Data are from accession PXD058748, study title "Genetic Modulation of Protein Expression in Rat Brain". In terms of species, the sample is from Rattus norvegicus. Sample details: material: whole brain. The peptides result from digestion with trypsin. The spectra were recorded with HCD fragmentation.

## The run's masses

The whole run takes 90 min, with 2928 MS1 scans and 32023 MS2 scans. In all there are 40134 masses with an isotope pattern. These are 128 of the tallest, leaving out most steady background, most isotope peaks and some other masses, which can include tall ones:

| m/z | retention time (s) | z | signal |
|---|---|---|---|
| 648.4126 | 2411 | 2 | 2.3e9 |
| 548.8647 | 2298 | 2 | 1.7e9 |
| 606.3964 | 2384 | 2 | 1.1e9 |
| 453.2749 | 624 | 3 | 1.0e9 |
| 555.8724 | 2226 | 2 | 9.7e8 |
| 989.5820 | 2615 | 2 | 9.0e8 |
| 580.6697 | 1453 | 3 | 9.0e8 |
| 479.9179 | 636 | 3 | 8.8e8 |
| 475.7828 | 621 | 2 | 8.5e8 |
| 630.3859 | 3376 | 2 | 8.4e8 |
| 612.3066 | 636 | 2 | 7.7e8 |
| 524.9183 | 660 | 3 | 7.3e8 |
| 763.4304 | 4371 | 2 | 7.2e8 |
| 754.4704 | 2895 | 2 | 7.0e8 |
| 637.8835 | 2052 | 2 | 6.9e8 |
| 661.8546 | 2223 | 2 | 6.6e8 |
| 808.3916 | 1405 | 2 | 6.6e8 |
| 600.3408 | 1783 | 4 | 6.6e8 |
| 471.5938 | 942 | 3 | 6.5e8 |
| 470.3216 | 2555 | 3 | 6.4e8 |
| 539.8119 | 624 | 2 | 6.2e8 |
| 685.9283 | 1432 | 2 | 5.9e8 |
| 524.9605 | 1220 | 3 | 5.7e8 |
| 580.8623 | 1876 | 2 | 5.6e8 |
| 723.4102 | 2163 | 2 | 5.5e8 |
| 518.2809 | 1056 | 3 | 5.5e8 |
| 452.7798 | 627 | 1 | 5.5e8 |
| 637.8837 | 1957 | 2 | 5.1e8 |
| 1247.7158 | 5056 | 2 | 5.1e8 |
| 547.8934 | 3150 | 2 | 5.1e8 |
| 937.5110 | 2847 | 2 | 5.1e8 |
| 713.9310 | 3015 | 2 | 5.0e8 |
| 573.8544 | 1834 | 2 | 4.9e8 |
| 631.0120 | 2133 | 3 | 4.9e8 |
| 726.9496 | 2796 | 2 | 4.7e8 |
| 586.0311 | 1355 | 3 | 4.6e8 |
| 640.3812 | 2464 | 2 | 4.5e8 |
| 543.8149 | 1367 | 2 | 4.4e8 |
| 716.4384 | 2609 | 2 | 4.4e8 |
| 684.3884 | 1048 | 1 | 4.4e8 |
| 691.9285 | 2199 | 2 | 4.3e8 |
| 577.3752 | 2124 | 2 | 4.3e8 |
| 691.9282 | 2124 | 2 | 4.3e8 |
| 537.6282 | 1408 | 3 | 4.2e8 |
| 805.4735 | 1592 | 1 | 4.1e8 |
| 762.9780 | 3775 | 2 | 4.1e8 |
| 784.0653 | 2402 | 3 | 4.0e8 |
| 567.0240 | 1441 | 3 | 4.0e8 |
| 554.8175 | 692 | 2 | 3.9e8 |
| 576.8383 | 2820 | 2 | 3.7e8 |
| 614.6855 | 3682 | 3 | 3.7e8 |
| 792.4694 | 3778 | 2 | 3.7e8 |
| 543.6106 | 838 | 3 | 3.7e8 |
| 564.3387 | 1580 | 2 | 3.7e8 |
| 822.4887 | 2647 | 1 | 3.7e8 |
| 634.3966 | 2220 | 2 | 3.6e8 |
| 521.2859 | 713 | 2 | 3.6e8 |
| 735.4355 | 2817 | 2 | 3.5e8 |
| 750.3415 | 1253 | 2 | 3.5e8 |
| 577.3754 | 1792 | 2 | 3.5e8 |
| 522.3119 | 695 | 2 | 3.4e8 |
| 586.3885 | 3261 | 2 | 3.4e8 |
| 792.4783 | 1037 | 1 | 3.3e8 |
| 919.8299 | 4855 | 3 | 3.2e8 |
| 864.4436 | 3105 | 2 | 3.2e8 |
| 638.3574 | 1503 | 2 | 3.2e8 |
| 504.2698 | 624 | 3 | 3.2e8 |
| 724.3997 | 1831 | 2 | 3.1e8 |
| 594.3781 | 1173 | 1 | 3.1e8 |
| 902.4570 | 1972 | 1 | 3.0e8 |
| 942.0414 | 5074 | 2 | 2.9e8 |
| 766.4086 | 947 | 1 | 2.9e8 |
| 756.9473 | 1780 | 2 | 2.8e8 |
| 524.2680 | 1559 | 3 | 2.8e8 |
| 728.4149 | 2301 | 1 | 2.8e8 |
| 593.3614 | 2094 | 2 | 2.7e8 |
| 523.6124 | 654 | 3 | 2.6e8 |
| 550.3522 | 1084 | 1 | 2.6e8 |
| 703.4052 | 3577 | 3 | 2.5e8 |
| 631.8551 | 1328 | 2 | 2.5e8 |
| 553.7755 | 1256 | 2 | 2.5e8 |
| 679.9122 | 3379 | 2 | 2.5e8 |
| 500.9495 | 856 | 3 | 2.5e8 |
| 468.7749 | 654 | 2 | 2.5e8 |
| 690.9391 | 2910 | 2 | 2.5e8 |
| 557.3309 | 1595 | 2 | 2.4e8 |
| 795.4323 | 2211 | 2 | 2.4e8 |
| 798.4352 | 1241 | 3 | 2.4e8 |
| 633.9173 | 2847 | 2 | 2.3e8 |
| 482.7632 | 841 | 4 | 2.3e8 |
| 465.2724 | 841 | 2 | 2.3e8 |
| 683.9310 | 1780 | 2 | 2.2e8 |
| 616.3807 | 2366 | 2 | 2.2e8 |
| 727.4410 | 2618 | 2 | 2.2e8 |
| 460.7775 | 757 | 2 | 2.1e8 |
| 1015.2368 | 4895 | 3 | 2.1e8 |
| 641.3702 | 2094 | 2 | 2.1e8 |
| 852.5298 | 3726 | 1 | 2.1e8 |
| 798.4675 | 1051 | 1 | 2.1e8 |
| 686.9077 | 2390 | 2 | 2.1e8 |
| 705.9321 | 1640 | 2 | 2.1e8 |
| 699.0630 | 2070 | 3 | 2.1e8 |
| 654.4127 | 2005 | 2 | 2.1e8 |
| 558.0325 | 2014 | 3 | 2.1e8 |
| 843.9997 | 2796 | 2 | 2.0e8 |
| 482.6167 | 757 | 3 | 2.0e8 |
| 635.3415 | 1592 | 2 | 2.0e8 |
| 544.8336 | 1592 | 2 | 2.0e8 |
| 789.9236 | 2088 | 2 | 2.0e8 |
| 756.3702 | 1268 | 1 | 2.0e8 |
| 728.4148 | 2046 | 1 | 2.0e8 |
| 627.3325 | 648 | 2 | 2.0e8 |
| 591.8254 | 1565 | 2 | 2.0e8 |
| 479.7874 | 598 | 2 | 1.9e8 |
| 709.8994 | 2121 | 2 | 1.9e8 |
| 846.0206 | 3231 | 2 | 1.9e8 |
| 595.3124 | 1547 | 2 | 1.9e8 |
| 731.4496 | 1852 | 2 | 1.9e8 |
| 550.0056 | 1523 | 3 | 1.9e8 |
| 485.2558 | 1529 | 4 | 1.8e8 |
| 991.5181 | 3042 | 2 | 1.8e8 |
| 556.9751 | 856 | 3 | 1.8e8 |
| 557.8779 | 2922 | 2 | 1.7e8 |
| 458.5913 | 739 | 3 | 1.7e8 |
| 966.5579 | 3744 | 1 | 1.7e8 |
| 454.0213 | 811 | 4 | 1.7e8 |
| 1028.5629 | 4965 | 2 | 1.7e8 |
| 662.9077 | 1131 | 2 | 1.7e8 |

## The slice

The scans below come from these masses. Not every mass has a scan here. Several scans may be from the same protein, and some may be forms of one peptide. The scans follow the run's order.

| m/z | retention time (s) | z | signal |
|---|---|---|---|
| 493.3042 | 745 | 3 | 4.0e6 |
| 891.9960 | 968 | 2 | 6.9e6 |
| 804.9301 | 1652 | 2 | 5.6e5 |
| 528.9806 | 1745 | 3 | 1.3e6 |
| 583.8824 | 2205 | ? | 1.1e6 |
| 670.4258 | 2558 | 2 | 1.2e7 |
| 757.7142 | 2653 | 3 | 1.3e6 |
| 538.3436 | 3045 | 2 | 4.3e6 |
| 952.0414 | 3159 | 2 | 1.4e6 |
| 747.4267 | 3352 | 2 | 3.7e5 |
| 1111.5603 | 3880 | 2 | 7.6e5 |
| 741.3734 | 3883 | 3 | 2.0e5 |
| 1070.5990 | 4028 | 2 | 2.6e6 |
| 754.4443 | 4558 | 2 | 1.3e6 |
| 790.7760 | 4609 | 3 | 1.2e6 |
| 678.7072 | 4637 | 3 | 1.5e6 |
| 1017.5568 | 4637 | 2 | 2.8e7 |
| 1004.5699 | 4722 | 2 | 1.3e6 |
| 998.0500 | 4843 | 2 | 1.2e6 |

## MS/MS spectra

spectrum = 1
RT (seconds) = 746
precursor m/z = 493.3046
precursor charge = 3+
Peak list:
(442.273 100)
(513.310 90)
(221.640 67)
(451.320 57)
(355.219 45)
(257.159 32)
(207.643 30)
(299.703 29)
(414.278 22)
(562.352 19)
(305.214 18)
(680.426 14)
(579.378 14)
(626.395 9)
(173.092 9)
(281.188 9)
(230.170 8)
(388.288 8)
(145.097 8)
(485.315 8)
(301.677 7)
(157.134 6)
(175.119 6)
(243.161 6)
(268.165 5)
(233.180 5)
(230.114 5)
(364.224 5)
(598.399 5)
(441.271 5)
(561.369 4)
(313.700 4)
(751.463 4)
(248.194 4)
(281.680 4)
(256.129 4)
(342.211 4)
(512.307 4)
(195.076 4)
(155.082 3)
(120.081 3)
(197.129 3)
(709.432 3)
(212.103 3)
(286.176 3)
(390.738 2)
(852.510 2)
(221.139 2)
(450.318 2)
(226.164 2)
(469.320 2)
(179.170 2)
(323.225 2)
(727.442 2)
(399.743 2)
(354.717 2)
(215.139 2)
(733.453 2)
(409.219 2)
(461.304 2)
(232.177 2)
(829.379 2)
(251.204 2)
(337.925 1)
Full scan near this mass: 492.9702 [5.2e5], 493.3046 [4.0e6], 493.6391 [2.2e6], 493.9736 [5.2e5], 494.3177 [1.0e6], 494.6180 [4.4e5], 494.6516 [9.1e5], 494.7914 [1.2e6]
Leading candidate: [TMTpro]-HALSSVQK[TMTpro]
Est. probability: 0.80
Source protein: PDZ domain containing 7 (Pdzd7, D4AAZ9), if the peptide is right
Peaks accounted for:
m/z 451.320: y1
m/z 226.164: y1++
m/z 579.378: y2
m/z 852.510: y5
m/z 442.273: b1
m/z 221.640: b1++
m/z 513.310: b2
m/z 257.159: b2++
m/z 626.395: b3
m/z 313.700: b3++
m/z 561.369: y2-H2O
m/z 562.352: y2-NH3
m/z 281.680: y2-NH3++
m/z 414.278: a1
m/z 485.315: a2
m/z 598.399: a3
m/z 305.214: cleaved tag

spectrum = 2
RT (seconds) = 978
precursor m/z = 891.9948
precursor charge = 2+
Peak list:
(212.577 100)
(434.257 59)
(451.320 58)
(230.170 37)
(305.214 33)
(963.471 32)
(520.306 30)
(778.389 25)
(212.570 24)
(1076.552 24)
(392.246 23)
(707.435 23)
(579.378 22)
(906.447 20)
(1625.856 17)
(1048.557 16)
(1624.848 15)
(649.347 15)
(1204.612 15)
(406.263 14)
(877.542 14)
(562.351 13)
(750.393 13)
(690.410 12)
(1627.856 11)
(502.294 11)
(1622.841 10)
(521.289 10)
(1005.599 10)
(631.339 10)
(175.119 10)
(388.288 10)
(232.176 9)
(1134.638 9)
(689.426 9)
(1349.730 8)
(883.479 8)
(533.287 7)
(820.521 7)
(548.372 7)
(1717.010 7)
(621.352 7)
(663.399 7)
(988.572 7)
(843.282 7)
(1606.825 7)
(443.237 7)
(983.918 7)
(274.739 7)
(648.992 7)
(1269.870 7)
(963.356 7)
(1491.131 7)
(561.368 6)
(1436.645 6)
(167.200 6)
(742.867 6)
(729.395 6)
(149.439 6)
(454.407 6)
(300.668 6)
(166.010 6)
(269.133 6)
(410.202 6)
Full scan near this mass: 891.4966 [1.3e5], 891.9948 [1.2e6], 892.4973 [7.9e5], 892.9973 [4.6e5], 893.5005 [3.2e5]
Leading candidate: [TMTpro]-ESQEQGLQQK[TMTpro]
Est. probability: 0.99
Source protein: Huntingtin interacting protein 1 related (Hip1r, F1LML7)
Peaks accounted for:
m/z 451.320: y1
m/z 579.378: y2
m/z 707.435: y3
m/z 820.521: y4
m/z 877.542: y5
m/z 1005.599: y6
m/z 1134.638: y7
m/z 1349.730: y9
m/z 434.257: b1
m/z 521.289: b2
m/z 649.347: b3
m/z 778.389: b4
m/z 906.447: b5
m/z 963.471: b6
m/z 1076.552: b7
m/z 1204.612: b8
m/z 561.368: y2-H2O
m/z 562.351: y2-NH3
m/z 689.426: y3-H2O
m/z 690.410: y3-NH3
m/z 988.572: y6-NH3
m/z 631.339: b3-H2O
m/z 406.263: a1
m/z 621.352: a3
m/z 750.393: a4
m/z 1048.557: a7
m/z 883.479: parent-NH3++
m/z 305.214: cleaved tag

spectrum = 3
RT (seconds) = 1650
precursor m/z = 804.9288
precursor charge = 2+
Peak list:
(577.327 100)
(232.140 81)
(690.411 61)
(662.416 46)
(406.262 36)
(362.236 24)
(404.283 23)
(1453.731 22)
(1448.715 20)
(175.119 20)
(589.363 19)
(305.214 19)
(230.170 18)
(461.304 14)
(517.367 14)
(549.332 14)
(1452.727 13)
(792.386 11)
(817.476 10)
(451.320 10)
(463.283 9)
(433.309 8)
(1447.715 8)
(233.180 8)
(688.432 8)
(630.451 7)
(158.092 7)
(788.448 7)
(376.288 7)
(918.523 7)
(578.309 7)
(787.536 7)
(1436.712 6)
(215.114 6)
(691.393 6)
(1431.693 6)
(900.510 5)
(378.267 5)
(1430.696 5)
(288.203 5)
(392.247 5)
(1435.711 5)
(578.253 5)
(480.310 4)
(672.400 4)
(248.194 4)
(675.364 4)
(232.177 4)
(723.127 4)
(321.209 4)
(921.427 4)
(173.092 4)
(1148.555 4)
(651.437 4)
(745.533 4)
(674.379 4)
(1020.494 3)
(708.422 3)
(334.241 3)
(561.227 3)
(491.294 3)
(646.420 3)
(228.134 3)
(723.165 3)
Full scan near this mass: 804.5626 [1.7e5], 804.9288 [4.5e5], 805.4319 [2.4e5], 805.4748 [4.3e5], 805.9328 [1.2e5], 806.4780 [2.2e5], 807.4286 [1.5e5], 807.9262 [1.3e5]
Leading candidate: [TMTpro]-GVQVETISSGDGR
Est. probability: 0.99
Source protein: Peptidyl-prolyl cis-trans isomerase FKBP1A (Fkbp1a, Q62658)
Peaks accounted for:
m/z 175.119: y1
m/z 232.140: y2
m/z 578.253: y6
m/z 792.386: y8
m/z 921.427: y9
m/z 1020.494: y10
m/z 1148.555: y11
m/z 362.236: b1
m/z 461.304: b2
m/z 589.363: b3
m/z 688.432: b4
m/z 817.476: b5
m/z 918.523: b6
m/z 158.092: y1-NH3
m/z 215.114: y2-NH3
m/z 561.227: y6-NH3
m/z 900.510: b6-H2O
m/z 334.241: a1
m/z 433.309: a2
m/z 305.214: cleaved tag

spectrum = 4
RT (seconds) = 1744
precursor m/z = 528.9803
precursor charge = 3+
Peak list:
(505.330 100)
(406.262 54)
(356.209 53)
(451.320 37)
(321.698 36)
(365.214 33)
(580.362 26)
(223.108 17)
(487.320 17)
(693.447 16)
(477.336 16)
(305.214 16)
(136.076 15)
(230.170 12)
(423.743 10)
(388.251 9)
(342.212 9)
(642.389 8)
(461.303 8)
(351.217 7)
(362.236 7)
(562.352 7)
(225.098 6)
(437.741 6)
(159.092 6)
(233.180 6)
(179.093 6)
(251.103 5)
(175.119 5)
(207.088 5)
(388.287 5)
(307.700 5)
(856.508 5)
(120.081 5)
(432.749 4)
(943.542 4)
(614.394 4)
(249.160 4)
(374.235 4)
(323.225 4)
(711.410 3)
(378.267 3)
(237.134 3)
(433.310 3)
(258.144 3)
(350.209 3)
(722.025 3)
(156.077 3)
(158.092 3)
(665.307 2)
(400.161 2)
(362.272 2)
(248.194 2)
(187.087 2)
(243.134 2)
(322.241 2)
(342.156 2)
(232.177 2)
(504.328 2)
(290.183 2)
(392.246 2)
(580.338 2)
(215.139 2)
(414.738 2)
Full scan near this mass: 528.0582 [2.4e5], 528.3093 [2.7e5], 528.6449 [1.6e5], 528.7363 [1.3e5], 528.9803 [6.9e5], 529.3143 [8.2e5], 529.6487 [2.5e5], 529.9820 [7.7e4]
Leading candidate: [TMTpro]-TVHSYLEK[TMTpro]
Est. probability: 0.99
Source protein: Cohesin subunit SA (Stag1, A0A8I6ADB5)
Peaks accounted for:
m/z 451.320: y1
m/z 580.362: y2
m/z 693.447: y3
m/z 856.508: y4
m/z 943.542: y5
m/z 406.262: b1
m/z 505.330: b2
m/z 642.389: b3
m/z 321.698: b3++
m/z 365.214: b4++
m/z 433.310: y1-H2O
m/z 562.352: y2-H2O
m/z 487.320: b2-H2O
m/z 711.410: b4-H2O
m/z 356.209: b4-H2O++
m/z 437.741: b5-H2O++
m/z 378.267: a1
m/z 477.336: a2
m/z 614.394: a3
m/z 207.088: internal HS-H2O
m/z 215.139: internal LE-CO
m/z 223.108: internal SY-CO
m/z 225.098: internal HS
m/z 237.134: internal VH
m/z 243.134: internal LE
m/z 251.103: internal SY
m/z 136.076: imm Y
m/z 305.214: cleaved tag

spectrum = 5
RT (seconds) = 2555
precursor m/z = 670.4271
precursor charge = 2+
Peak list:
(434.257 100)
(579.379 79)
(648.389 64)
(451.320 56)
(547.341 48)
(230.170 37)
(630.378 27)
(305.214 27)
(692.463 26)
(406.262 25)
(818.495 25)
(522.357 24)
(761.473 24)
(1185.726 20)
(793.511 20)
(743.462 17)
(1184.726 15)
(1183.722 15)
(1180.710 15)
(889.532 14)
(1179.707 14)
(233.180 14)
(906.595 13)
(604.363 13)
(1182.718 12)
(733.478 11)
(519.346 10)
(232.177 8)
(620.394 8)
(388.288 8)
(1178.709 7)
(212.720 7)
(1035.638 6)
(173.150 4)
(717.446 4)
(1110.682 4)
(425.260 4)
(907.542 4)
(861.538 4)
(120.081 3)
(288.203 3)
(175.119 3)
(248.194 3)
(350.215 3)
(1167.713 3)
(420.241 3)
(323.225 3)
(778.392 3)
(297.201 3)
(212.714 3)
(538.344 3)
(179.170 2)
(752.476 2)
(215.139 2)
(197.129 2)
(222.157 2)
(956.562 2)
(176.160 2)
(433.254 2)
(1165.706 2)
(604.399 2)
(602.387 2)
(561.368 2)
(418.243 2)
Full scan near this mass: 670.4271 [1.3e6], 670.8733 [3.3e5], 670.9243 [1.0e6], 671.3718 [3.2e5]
Leading candidate: [TMTpro]-ELTIGAK[TMTpro]
Est. probability: 0.99
Source protein: Protein S100-A6 (S100a6, P05964)
Peaks accounted for:
m/z 451.320: y1
m/z 522.357: y2
m/z 579.379: y3
m/z 692.463: y4
m/z 793.511: y5
m/z 906.595: y6
m/z 434.257: b1
m/z 547.341: b2
m/z 648.389: b3
m/z 761.473: b4
m/z 818.495: b5
m/z 889.532: b6
m/z 561.368: y3-H2O
m/z 630.378: b3-H2O
m/z 743.462: b4-H2O
m/z 406.262: a1
m/z 519.346: a2
m/z 620.394: a3
m/z 733.478: a4
m/z 861.538: a6
m/z 197.129: internal LT-H2O
m/z 215.139: internal LT
m/z 305.214: cleaved tag

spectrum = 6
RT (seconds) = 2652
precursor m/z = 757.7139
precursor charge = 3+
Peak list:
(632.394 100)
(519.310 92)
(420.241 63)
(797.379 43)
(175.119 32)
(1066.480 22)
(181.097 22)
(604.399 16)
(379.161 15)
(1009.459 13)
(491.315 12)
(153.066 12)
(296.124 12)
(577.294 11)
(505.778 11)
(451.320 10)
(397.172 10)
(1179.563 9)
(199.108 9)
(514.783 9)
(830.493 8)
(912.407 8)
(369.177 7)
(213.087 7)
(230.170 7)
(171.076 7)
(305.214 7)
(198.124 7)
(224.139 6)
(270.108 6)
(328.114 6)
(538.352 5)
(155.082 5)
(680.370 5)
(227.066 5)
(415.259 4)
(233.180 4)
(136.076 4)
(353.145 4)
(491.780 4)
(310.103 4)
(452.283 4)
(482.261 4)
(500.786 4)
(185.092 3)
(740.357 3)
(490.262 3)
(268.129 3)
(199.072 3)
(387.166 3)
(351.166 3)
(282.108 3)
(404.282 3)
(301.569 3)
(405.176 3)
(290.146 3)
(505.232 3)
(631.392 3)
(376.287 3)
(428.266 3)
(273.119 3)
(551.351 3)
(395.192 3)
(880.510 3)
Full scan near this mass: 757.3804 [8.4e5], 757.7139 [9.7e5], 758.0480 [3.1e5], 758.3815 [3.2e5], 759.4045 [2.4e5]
Leading candidate: [TMTpro]-DVIPM[Oxidation]DTLGPDGYSTVDR
Est. probability: 0.90
Source protein: Splicing regulator ARVCF (Arvcf, B4F7F3)
Peaks accounted for:
m/z 175.119: y1
m/z 290.146: y2
m/z 490.262: y4
m/z 577.294: y5
m/z 740.357: y6
m/z 797.379: y7
m/z 912.407: y8
m/z 1009.459: y9
m/z 505.232: y9++
m/z 1066.480: y10
m/z 1179.563: y11
m/z 420.241: b1
m/z 519.310: b2
m/z 632.394: b3
m/z 273.119: y2-NH3
m/z 491.315: a2
m/z 604.399: a3
m/z 155.082: internal GP
m/z 185.092: internal PD-CO
m/z 213.087: internal PD
m/z 270.108: internal GPD
m/z 136.076: imm Y
m/z 305.214: cleaved tag

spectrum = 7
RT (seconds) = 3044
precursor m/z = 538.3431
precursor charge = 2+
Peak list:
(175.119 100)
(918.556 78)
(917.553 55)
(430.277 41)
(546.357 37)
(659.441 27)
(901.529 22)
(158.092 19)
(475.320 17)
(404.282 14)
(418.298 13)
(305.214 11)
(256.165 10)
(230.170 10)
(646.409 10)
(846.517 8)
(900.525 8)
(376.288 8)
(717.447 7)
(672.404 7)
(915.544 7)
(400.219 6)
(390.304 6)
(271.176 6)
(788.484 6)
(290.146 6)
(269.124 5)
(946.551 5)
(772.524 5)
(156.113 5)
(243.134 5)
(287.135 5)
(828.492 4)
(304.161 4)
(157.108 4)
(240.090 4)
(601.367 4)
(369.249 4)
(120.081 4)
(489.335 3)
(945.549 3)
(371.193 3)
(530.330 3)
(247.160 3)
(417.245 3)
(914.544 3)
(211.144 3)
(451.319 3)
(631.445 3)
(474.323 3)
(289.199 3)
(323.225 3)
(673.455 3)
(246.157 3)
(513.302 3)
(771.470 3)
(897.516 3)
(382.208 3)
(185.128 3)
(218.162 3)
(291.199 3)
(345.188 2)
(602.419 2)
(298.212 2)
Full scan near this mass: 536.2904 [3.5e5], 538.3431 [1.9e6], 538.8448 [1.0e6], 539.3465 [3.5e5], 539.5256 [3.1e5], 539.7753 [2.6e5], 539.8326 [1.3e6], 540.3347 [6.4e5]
Leading candidate: [TMTpro]-VAALLER
Est. probability: 0.98
Source protein: Tyrosine-protein phosphatase non-receptor type 23 (Ptpn23, O88902)
Peaks accounted for:
m/z 175.119: y1
m/z 304.161: y2
m/z 417.245: y3
m/z 530.330: y4
m/z 601.367: y5
m/z 672.404: y6
m/z 404.282: b1
m/z 475.320: b2
m/z 546.357: b3
m/z 659.441: b4
m/z 772.524: b5
m/z 157.108: y1-H2O
m/z 158.092: y1-NH3
m/z 287.135: y2-NH3
m/z 400.219: y3-NH3
m/z 513.302: y4-NH3
m/z 376.288: a1
m/z 631.445: a4
m/z 256.165: internal AAL
m/z 298.212: internal ALL
m/z 369.249: internal AALL
m/z 305.214: cleaved tag

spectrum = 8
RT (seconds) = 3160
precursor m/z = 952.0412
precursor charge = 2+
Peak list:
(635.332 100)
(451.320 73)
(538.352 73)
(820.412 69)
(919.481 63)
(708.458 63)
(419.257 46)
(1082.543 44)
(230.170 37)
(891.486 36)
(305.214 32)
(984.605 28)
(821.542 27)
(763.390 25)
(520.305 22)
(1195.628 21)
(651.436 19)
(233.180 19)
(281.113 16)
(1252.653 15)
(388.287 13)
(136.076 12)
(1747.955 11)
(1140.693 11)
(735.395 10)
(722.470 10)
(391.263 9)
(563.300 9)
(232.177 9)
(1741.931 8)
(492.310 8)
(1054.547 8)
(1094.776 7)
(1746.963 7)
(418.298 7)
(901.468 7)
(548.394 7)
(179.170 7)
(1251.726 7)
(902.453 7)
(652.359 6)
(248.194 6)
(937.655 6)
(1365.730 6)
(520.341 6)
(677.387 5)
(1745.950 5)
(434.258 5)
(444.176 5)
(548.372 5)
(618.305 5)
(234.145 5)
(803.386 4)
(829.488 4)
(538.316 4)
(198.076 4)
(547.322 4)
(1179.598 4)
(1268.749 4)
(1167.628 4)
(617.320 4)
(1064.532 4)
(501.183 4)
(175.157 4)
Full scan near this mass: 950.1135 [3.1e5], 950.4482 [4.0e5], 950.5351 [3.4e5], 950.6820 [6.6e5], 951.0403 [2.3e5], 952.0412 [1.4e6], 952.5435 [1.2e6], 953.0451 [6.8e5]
Leading candidate: [TMTpro]-NTDQGVYLGLSK[TMTpro]
Est. probability: 0.99
Source protein: Syntaxin-5 (Stx5, Q08851)
Peaks accounted for:
m/z 451.320: y1
m/z 538.352: y2
m/z 651.436: y3
m/z 708.458: y4
m/z 821.542: y5
m/z 984.605: y6
m/z 1140.693: y8
m/z 1268.749: y9
m/z 419.257: b1
m/z 520.305: b2
m/z 635.332: b3
m/z 763.390: b4
m/z 820.412: b5
m/z 919.481: b6
m/z 1082.543: b7
m/z 1195.628: b8
m/z 1252.653: b9
m/z 1365.730: b10
m/z 520.341: y2-H2O
m/z 1251.726: y9-NH3
m/z 617.320: b3-H2O
m/z 618.305: b3-NH3
m/z 803.386: b5-NH3
m/z 901.468: b6-H2O
m/z 902.453: b6-NH3
m/z 1064.532: b7-H2O
m/z 391.263: a1
m/z 492.310: a2
m/z 735.395: a4
m/z 891.486: a6
m/z 1054.547: a7
m/z 1167.628: a8
m/z 136.076: imm Y
m/z 305.214: cleaved tag

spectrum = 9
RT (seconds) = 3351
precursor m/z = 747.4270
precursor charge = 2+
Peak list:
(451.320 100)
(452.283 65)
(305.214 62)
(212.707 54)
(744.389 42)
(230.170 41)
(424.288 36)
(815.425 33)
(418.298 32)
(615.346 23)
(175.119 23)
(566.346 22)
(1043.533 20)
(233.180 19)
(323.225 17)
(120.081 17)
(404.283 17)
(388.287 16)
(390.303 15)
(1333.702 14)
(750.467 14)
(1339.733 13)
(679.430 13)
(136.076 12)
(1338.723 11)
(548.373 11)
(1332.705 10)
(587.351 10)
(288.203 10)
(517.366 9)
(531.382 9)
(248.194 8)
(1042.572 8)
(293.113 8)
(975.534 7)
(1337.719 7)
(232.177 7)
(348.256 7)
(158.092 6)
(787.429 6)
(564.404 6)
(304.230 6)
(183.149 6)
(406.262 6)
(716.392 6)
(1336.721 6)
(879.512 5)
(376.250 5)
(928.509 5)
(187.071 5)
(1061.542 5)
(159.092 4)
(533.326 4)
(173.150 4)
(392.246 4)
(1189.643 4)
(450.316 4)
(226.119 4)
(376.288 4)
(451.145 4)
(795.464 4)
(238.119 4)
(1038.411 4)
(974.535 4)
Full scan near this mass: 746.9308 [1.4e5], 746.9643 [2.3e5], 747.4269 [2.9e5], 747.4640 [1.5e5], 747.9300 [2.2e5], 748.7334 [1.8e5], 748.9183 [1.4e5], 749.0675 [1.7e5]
Leading candidate: [TMTpro]-FYEALDK[TMTpro]
Est. probability: 0.99
Source protein: Long-chain-fatty-acid--CoA ligase ACSBG1 (Acsbg1, Q924N5)
Peaks accounted for:
m/z 451.320: y1
m/z 566.346: y2
m/z 679.430: y3
m/z 750.467: y4
m/z 879.512: y5
m/z 1042.572: y6
m/z 452.283: b1
m/z 615.346: b2
m/z 744.389: b3
m/z 815.425: b4
m/z 928.509: b5
m/z 1043.533: b6
m/z 424.288: a1
m/z 587.351: a2
m/z 716.392: a3
m/z 787.429: a4
m/z 293.113: internal YE
m/z 120.081: imm F
m/z 136.076: imm Y
m/z 305.214: cleaved tag

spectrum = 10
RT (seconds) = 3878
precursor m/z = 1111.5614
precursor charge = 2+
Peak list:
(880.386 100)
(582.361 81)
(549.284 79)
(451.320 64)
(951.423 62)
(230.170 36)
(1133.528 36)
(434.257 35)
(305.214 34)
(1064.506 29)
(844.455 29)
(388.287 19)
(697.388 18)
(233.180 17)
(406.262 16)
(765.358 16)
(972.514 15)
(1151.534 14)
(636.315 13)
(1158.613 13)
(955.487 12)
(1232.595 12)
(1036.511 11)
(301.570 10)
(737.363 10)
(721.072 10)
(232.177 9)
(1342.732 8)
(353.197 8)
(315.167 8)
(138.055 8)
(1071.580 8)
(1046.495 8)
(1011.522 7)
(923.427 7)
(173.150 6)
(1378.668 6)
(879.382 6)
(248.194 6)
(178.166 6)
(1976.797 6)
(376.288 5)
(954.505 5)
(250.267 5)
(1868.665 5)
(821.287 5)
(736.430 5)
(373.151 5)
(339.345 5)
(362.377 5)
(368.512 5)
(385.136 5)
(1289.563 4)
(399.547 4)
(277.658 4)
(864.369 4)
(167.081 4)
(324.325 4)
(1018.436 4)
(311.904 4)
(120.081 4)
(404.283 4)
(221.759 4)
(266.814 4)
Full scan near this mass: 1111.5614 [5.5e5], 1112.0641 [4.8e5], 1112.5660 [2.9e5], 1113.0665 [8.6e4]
Leading candidate: [TMTpro]-EDSEDALSVQFDMK[TMTpro]
Est. probability: 0.99
Source protein: Synergin gamma (Synrg, Q9JKC9)
Peaks accounted for:
m/z 451.320: y1
m/z 582.361: y2
m/z 697.388: y3
m/z 844.455: y4
m/z 972.514: y5
m/z 1071.580: y6
m/z 1158.613: y7
m/z 1342.732: y9
m/z 434.257: b1
m/z 549.284: b2
m/z 636.315: b3
m/z 765.358: b4
m/z 880.386: b5
m/z 951.423: b6
m/z 1064.506: b7
m/z 1151.534: b8
m/z 1378.668: b10
m/z 954.505: y5-H2O
m/z 955.487: y5-NH3
m/z 1046.495: b7-H2O
m/z 1133.528: b8-H2O
m/z 1232.595: b9-H2O
m/z 406.262: a1
m/z 737.363: a4
m/z 923.427: a6
m/z 1036.511: a7
m/z 315.167: internal SVQ
m/z 120.081: imm F
m/z 305.214: cleaved tag

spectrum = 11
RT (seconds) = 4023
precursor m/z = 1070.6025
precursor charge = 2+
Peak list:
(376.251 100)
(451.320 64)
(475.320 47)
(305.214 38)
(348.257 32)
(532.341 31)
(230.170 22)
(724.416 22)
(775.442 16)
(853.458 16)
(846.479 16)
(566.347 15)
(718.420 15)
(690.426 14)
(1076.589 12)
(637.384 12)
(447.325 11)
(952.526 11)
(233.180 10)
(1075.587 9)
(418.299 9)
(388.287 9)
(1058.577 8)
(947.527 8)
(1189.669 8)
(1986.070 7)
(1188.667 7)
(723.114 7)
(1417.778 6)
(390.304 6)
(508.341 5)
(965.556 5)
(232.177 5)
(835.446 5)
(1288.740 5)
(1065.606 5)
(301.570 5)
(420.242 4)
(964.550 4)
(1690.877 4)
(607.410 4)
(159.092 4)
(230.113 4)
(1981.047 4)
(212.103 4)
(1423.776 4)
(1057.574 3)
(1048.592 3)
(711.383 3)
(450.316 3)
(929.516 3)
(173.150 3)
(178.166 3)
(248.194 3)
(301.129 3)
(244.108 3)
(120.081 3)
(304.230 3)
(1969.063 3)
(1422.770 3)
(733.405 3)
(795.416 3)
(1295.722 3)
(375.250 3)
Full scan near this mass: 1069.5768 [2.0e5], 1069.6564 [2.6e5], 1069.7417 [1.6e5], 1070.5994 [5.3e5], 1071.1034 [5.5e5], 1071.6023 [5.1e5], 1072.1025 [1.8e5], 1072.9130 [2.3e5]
Leading candidate: [TMTpro]-AVGWGATQLVESADK[TMTpro]
Est. probability: 0.99
Source protein: Huntingtin interacting protein 1 related (Hip1r, F1LML7)
Peaks accounted for:
m/z 451.320: y1
m/z 566.347: y2
m/z 637.384: y3
m/z 724.416: y4
m/z 853.458: y5
m/z 952.526: y6
m/z 1065.606: y7
m/z 1422.770: y11
m/z 376.251: b1
m/z 475.320: b2
m/z 532.341: b3
m/z 718.420: b4
m/z 775.442: b5
m/z 846.479: b6
m/z 947.527: b7
m/z 1075.587: b8
m/z 1188.667: b9
m/z 835.446: y5-H2O
m/z 1048.592: y7-NH3
m/z 929.516: b7-H2O
m/z 1057.574: b8-H2O
m/z 348.257: a1
m/z 447.325: a2
m/z 690.426: a4
m/z 212.103: internal TQ-H2O
m/z 230.113: internal TQ
m/z 244.108: internal GW
m/z 301.129: internal GWG
m/z 159.092: imm W
m/z 305.214: cleaved tag
m/z 1076.589: b8 iso1
m/z 1189.669: b9 iso1
m/z 1423.776: y11 iso1

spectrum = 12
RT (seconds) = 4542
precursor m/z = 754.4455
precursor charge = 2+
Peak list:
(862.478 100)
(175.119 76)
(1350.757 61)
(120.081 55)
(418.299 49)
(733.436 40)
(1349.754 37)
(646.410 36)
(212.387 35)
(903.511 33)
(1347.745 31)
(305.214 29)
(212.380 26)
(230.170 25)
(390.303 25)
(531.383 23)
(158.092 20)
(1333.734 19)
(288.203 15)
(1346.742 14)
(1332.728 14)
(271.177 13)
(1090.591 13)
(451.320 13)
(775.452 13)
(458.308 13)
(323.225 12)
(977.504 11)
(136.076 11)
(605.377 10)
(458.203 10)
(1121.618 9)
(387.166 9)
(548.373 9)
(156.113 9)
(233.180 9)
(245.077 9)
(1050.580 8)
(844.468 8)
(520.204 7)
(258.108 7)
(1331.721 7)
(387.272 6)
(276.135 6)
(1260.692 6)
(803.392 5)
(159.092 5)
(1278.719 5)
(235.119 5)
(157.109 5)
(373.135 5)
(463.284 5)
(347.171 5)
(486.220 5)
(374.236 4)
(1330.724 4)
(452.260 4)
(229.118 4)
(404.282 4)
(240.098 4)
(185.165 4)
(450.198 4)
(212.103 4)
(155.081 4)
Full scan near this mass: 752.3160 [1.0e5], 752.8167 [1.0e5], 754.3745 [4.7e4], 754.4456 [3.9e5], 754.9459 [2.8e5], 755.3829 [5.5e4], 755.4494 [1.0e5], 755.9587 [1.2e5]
Leading candidate: [TMTpro]-LLDEQFAVLR
Est. probability: 0.99
Source protein: Huntingtin interacting protein 1 related (Hip1r, F1LML7)
Peaks accounted for:
m/z 175.119: y1
m/z 288.203: y2
m/z 387.272: y3
m/z 458.308: y4
m/z 605.377: y5
m/z 733.436: y6
m/z 862.478: y7
m/z 977.504: y8
m/z 1090.591: y9
m/z 418.299: b1
m/z 531.383: b2
m/z 646.410: b3
m/z 775.452: b4
m/z 903.511: b5
m/z 1050.580: b6
m/z 1121.618: b7
m/z 157.109: y1-H2O
m/z 158.092: y1-NH3
m/z 271.177: y2-NH3
m/z 844.468: y7-H2O
m/z 390.303: a1
m/z 229.118: internal LD
m/z 240.098: internal EQ-H2O
m/z 245.077: internal DE
m/z 258.108: internal EQ
m/z 276.135: internal QF
m/z 347.171: internal QFA
m/z 373.135: internal DEQ
m/z 486.220: internal LDEQ
m/z 520.204: internal DEQF
m/z 120.081: imm F
m/z 305.214: cleaved tag

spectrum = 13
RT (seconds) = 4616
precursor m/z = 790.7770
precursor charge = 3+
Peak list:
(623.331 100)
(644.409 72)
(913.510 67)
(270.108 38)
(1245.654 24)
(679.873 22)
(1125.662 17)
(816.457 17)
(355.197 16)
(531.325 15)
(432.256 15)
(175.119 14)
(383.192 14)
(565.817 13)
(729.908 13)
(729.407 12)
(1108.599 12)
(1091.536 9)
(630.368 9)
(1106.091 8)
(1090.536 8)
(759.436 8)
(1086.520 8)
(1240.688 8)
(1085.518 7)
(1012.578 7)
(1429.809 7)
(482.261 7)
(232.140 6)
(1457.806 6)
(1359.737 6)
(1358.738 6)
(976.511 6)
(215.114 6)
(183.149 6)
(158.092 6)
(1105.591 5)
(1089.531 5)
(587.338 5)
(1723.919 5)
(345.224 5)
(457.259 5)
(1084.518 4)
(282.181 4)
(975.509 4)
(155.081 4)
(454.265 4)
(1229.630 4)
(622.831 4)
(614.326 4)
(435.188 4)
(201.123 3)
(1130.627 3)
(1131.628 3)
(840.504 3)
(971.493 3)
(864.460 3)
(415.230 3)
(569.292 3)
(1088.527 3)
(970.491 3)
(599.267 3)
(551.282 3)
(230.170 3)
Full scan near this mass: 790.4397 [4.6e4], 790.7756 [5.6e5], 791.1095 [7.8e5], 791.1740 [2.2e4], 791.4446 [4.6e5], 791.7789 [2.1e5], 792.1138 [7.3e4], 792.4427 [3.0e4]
Leading candidate: [TMTpro]-WRPIASDDIVPGDIVSIGR
Est. probability: 0.99
Source protein: Endoplasmic reticulum transmembrane helix translocase (Atp13a1, A6KAB6)
Peaks accounted for:
m/z 175.119: y1
m/z 232.140: y2
m/z 345.224: y3
m/z 432.256: y4
m/z 531.325: y5
m/z 644.409: y6
m/z 759.436: y7
m/z 816.457: y8
m/z 913.510: y9
m/z 457.259: y9++
m/z 1012.578: y10
m/z 1125.662: y11
m/z 1240.688: y12
m/z 1723.919: y17
m/z 1130.627: b7
m/z 565.817: b7++
m/z 1245.654: b8
m/z 623.331: b8++
m/z 1358.738: b9
m/z 679.873: b9++
m/z 1457.806: b10
m/z 729.407: b10++
m/z 158.092: y1-NH3
m/z 215.114: y2-NH3
m/z 415.230: y4-NH3
m/z 630.368: b2-NH3
m/z 840.504: b4-NH3
m/z 614.326: b8-H2O++
m/z 1429.809: a10
m/z 155.081: internal PG
m/z 201.123: internal SI
m/z 270.108: internal PGD
m/z 282.181: internal PIA
m/z 383.192: internal PGDI
m/z 482.261: internal PGDIV
m/z 569.292: internal PGDIVS
m/z 599.267: internal PIASDD
m/z 729.908: b10++ iso1
m/z 1131.628: b7 iso1
m/z 1359.737: b9 iso1

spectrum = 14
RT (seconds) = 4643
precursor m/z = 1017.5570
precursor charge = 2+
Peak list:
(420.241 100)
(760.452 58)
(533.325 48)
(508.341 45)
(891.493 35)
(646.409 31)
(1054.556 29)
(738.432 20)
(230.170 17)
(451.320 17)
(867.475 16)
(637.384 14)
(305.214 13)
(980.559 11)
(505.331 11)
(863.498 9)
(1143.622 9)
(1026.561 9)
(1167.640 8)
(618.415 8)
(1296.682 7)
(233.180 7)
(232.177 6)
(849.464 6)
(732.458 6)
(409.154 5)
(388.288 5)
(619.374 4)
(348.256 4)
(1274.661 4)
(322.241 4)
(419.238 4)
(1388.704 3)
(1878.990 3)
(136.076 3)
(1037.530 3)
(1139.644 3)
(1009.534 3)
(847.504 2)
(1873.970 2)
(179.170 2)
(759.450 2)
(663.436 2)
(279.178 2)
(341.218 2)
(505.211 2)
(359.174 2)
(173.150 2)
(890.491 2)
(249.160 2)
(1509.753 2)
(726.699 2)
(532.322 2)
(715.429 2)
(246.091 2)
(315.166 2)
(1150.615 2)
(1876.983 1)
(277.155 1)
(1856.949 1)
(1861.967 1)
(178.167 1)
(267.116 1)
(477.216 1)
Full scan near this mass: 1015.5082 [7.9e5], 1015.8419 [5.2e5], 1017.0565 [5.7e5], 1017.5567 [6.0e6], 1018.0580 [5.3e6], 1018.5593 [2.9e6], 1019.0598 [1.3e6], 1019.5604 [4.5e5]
Leading candidate: [TMTpro]-DLLNMYIETEGK[TMTpro]
Est. probability: 0.99
Source protein: Heat shock protein 105 kDa (Hsph1, Q66HA8)
Peaks accounted for:
m/z 451.320: y1
m/z 508.341: y2
m/z 637.384: y3
m/z 738.432: y4
m/z 867.475: y5
m/z 980.559: y6
m/z 1143.622: y7
m/z 1274.661: y8
m/z 1388.704: y9
m/z 420.241: b1
m/z 533.325: b2
m/z 646.409: b3
m/z 760.452: b4
m/z 891.493: b5
m/z 1054.556: b6
m/z 1167.640: b7
m/z 1296.682: b8
m/z 619.374: y3-H2O
m/z 849.464: y5-H2O
m/z 1037.530: b6-NH3
m/z 1150.615: b7-NH3
m/z 1509.753: b10-NH3
m/z 505.331: a2
m/z 618.415: a3
m/z 732.458: a4
m/z 863.498: a5
m/z 1026.561: a6
m/z 1139.644: a7
m/z 246.091: internal NM
m/z 249.160: internal YI-CO
m/z 277.155: internal YI
m/z 341.218: internal LLN
m/z 359.174: internal LNM
m/z 409.154: internal NMY
m/z 136.076: imm Y
m/z 305.214: cleaved tag

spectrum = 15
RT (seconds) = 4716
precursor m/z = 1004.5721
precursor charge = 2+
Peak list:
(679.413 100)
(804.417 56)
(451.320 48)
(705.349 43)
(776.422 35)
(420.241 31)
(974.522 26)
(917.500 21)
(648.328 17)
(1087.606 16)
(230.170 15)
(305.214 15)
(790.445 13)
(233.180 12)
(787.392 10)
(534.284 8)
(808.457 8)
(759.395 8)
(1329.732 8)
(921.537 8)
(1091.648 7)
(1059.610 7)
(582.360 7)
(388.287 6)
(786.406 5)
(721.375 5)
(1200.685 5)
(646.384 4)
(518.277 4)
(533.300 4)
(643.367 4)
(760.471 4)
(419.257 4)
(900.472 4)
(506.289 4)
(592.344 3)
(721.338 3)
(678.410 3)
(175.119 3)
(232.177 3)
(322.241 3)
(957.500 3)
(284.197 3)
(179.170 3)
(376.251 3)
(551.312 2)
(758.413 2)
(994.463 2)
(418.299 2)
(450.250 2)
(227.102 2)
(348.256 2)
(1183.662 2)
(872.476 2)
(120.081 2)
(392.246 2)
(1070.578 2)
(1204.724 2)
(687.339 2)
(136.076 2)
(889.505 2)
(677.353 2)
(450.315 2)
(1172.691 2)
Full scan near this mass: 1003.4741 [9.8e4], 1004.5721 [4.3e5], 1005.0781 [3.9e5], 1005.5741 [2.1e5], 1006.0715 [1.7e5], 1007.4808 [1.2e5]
Leading candidate: [TMTpro]-DNNGVIGLLEPMK[TMTpro]
Est. probability: 0.99
Source protein: Regulator of chromosome condensation 1 (Rcc1, A0A8I6AEW5)
Peaks accounted for:
m/z 451.320: y1
m/z 582.360: y2
m/z 679.413: y3
m/z 808.457: y4
m/z 921.537: y5
m/z 1091.648: y7
m/z 1204.724: y8
m/z 420.241: b1
m/z 534.284: b2
m/z 648.328: b3
m/z 705.349: b4
m/z 804.417: b5
m/z 917.500: b6
m/z 974.522: b7
m/z 1087.606: b8
m/z 1200.685: b9
m/z 1329.732: b10
m/z 790.445: y4-H2O
m/z 687.339: b4-H2O
m/z 786.406: b5-H2O
m/z 787.392: b5-NH3
m/z 900.472: b6-NH3
m/z 957.500: b7-NH3
m/z 1070.578: b8-NH3
m/z 1183.662: b9-NH3
m/z 392.246: a1
m/z 506.289: a2
m/z 677.353: a4
m/z 776.422: a5
m/z 889.505: a6
m/z 1059.610: a8
m/z 1172.691: a9
m/z 227.102: internal EP
m/z 284.197: internal IGL
m/z 305.214: cleaved tag

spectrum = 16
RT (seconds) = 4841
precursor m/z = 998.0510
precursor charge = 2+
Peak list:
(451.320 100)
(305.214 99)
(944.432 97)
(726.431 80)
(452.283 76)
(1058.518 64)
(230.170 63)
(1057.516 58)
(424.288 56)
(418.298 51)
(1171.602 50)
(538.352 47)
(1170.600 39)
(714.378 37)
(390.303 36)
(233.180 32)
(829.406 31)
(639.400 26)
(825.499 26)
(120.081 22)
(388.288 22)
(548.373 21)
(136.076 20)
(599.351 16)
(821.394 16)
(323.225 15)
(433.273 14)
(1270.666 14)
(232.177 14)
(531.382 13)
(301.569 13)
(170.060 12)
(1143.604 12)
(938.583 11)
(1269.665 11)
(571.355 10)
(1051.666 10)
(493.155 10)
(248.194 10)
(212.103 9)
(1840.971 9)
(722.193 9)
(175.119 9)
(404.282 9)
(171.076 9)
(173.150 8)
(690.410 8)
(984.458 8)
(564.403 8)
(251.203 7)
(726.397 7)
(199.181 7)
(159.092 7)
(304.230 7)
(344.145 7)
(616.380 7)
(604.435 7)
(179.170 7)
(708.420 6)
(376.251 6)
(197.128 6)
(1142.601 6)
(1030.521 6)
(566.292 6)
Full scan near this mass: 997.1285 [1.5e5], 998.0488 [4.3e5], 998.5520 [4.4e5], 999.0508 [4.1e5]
Leading candidate: [TMTpro]-FFDDDLLVSTSK[TMTpro]
Est. probability: 0.99
Source protein: Retinal rod rhodopsin-sensitive cGMP 3',5'-cyclic phosphodiesterase subunit delta (Pde6d, A6JWI9)
Peaks accounted for:
m/z 451.320: y1
m/z 538.352: y2
m/z 639.400: y3
m/z 726.431: y4
m/z 825.499: y5
m/z 938.583: y6
m/z 1051.666: y7
m/z 452.283: b1
m/z 599.351: b2
m/z 714.378: b3
m/z 829.406: b4
m/z 944.432: b5
m/z 1057.516: b6
m/z 1170.600: b7
m/z 1269.665: b8
m/z 708.420: y4-H2O
m/z 424.288: a1
m/z 571.355: a2
m/z 1142.601: a7
m/z 344.145: internal DDL
m/z 493.155: internal FDDD
m/z 120.081: imm F
m/z 305.214: cleaved tag
m/z 1058.518: b6 iso1
m/z 1171.602: b7 iso1
m/z 1270.666: b8 iso1

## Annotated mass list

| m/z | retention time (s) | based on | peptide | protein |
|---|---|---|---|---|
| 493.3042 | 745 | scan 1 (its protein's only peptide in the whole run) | [TMTpro]-HALSSVQK[TMTpro] (uncertain) | Pdzd7, if the peptide is right (rests on one peptide) |
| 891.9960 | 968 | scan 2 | [TMTpro]-ESQEQGLQQK[TMTpro] | Hip1r |
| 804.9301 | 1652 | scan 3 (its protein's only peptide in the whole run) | [TMTpro]-GVQVETISSGDGR | Fkbp1a (rests on one peptide) |
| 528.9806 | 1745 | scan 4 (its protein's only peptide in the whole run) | [TMTpro]-TVHSYLEK[TMTpro] | Stag1 (rests on one peptide) |
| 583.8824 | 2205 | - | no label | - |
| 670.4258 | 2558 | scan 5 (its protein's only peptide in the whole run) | [TMTpro]-ELTIGAK[TMTpro] | S100a6 (rests on one peptide) |
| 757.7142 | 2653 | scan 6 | [TMTpro]-DVIPM[Oxidation]DTLGPDGYSTVDR | Arvcf |
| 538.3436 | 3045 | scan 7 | [TMTpro]-VAALLER | Ptpn23 |
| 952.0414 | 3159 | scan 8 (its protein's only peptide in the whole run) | [TMTpro]-NTDQGVYLGLSK[TMTpro] | Stx5 (rests on one peptide) |
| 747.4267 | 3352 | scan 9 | [TMTpro]-FYEALDK[TMTpro] | Acsbg1 |
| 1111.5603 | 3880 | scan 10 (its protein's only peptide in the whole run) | [TMTpro]-EDSEDALSVQFDMK[TMTpro] | Synrg (rests on one peptide) |
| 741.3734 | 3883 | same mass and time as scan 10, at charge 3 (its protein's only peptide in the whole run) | [TMTpro]-EDSEDALSVQFDMK[TMTpro] | Synrg (rests on one peptide) |
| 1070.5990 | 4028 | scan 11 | [TMTpro]-AVGWGATQLVESADK[TMTpro] | Hip1r |
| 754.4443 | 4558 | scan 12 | [TMTpro]-LLDEQFAVLR | Hip1r |
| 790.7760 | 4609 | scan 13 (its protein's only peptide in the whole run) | [TMTpro]-WRPIASDDIVPGDIVSIGR | Atp13a1 (rests on one peptide) |
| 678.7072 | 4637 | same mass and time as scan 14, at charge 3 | [TMTpro]-DLLNMYIETEGK[TMTpro] | Hsph1 |
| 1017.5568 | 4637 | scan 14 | [TMTpro]-DLLNMYIETEGK[TMTpro] | Hsph1 |
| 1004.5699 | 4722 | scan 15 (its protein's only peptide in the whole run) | [TMTpro]-DNNGVIGLLEPMK[TMTpro] | Rcc1 (rests on one peptide) |
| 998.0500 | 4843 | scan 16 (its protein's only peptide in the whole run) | [TMTpro]-FFDDDLLVSTSK[TMTpro] | Pde6d (rests on one peptide) |

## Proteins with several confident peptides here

- Scans 2, 11 and 12: 3 peptides of Huntingtin interacting protein 1 related (Hip1r, F1LML7). These scans cover residues 607-626 and 879-893 of its 1073 residues.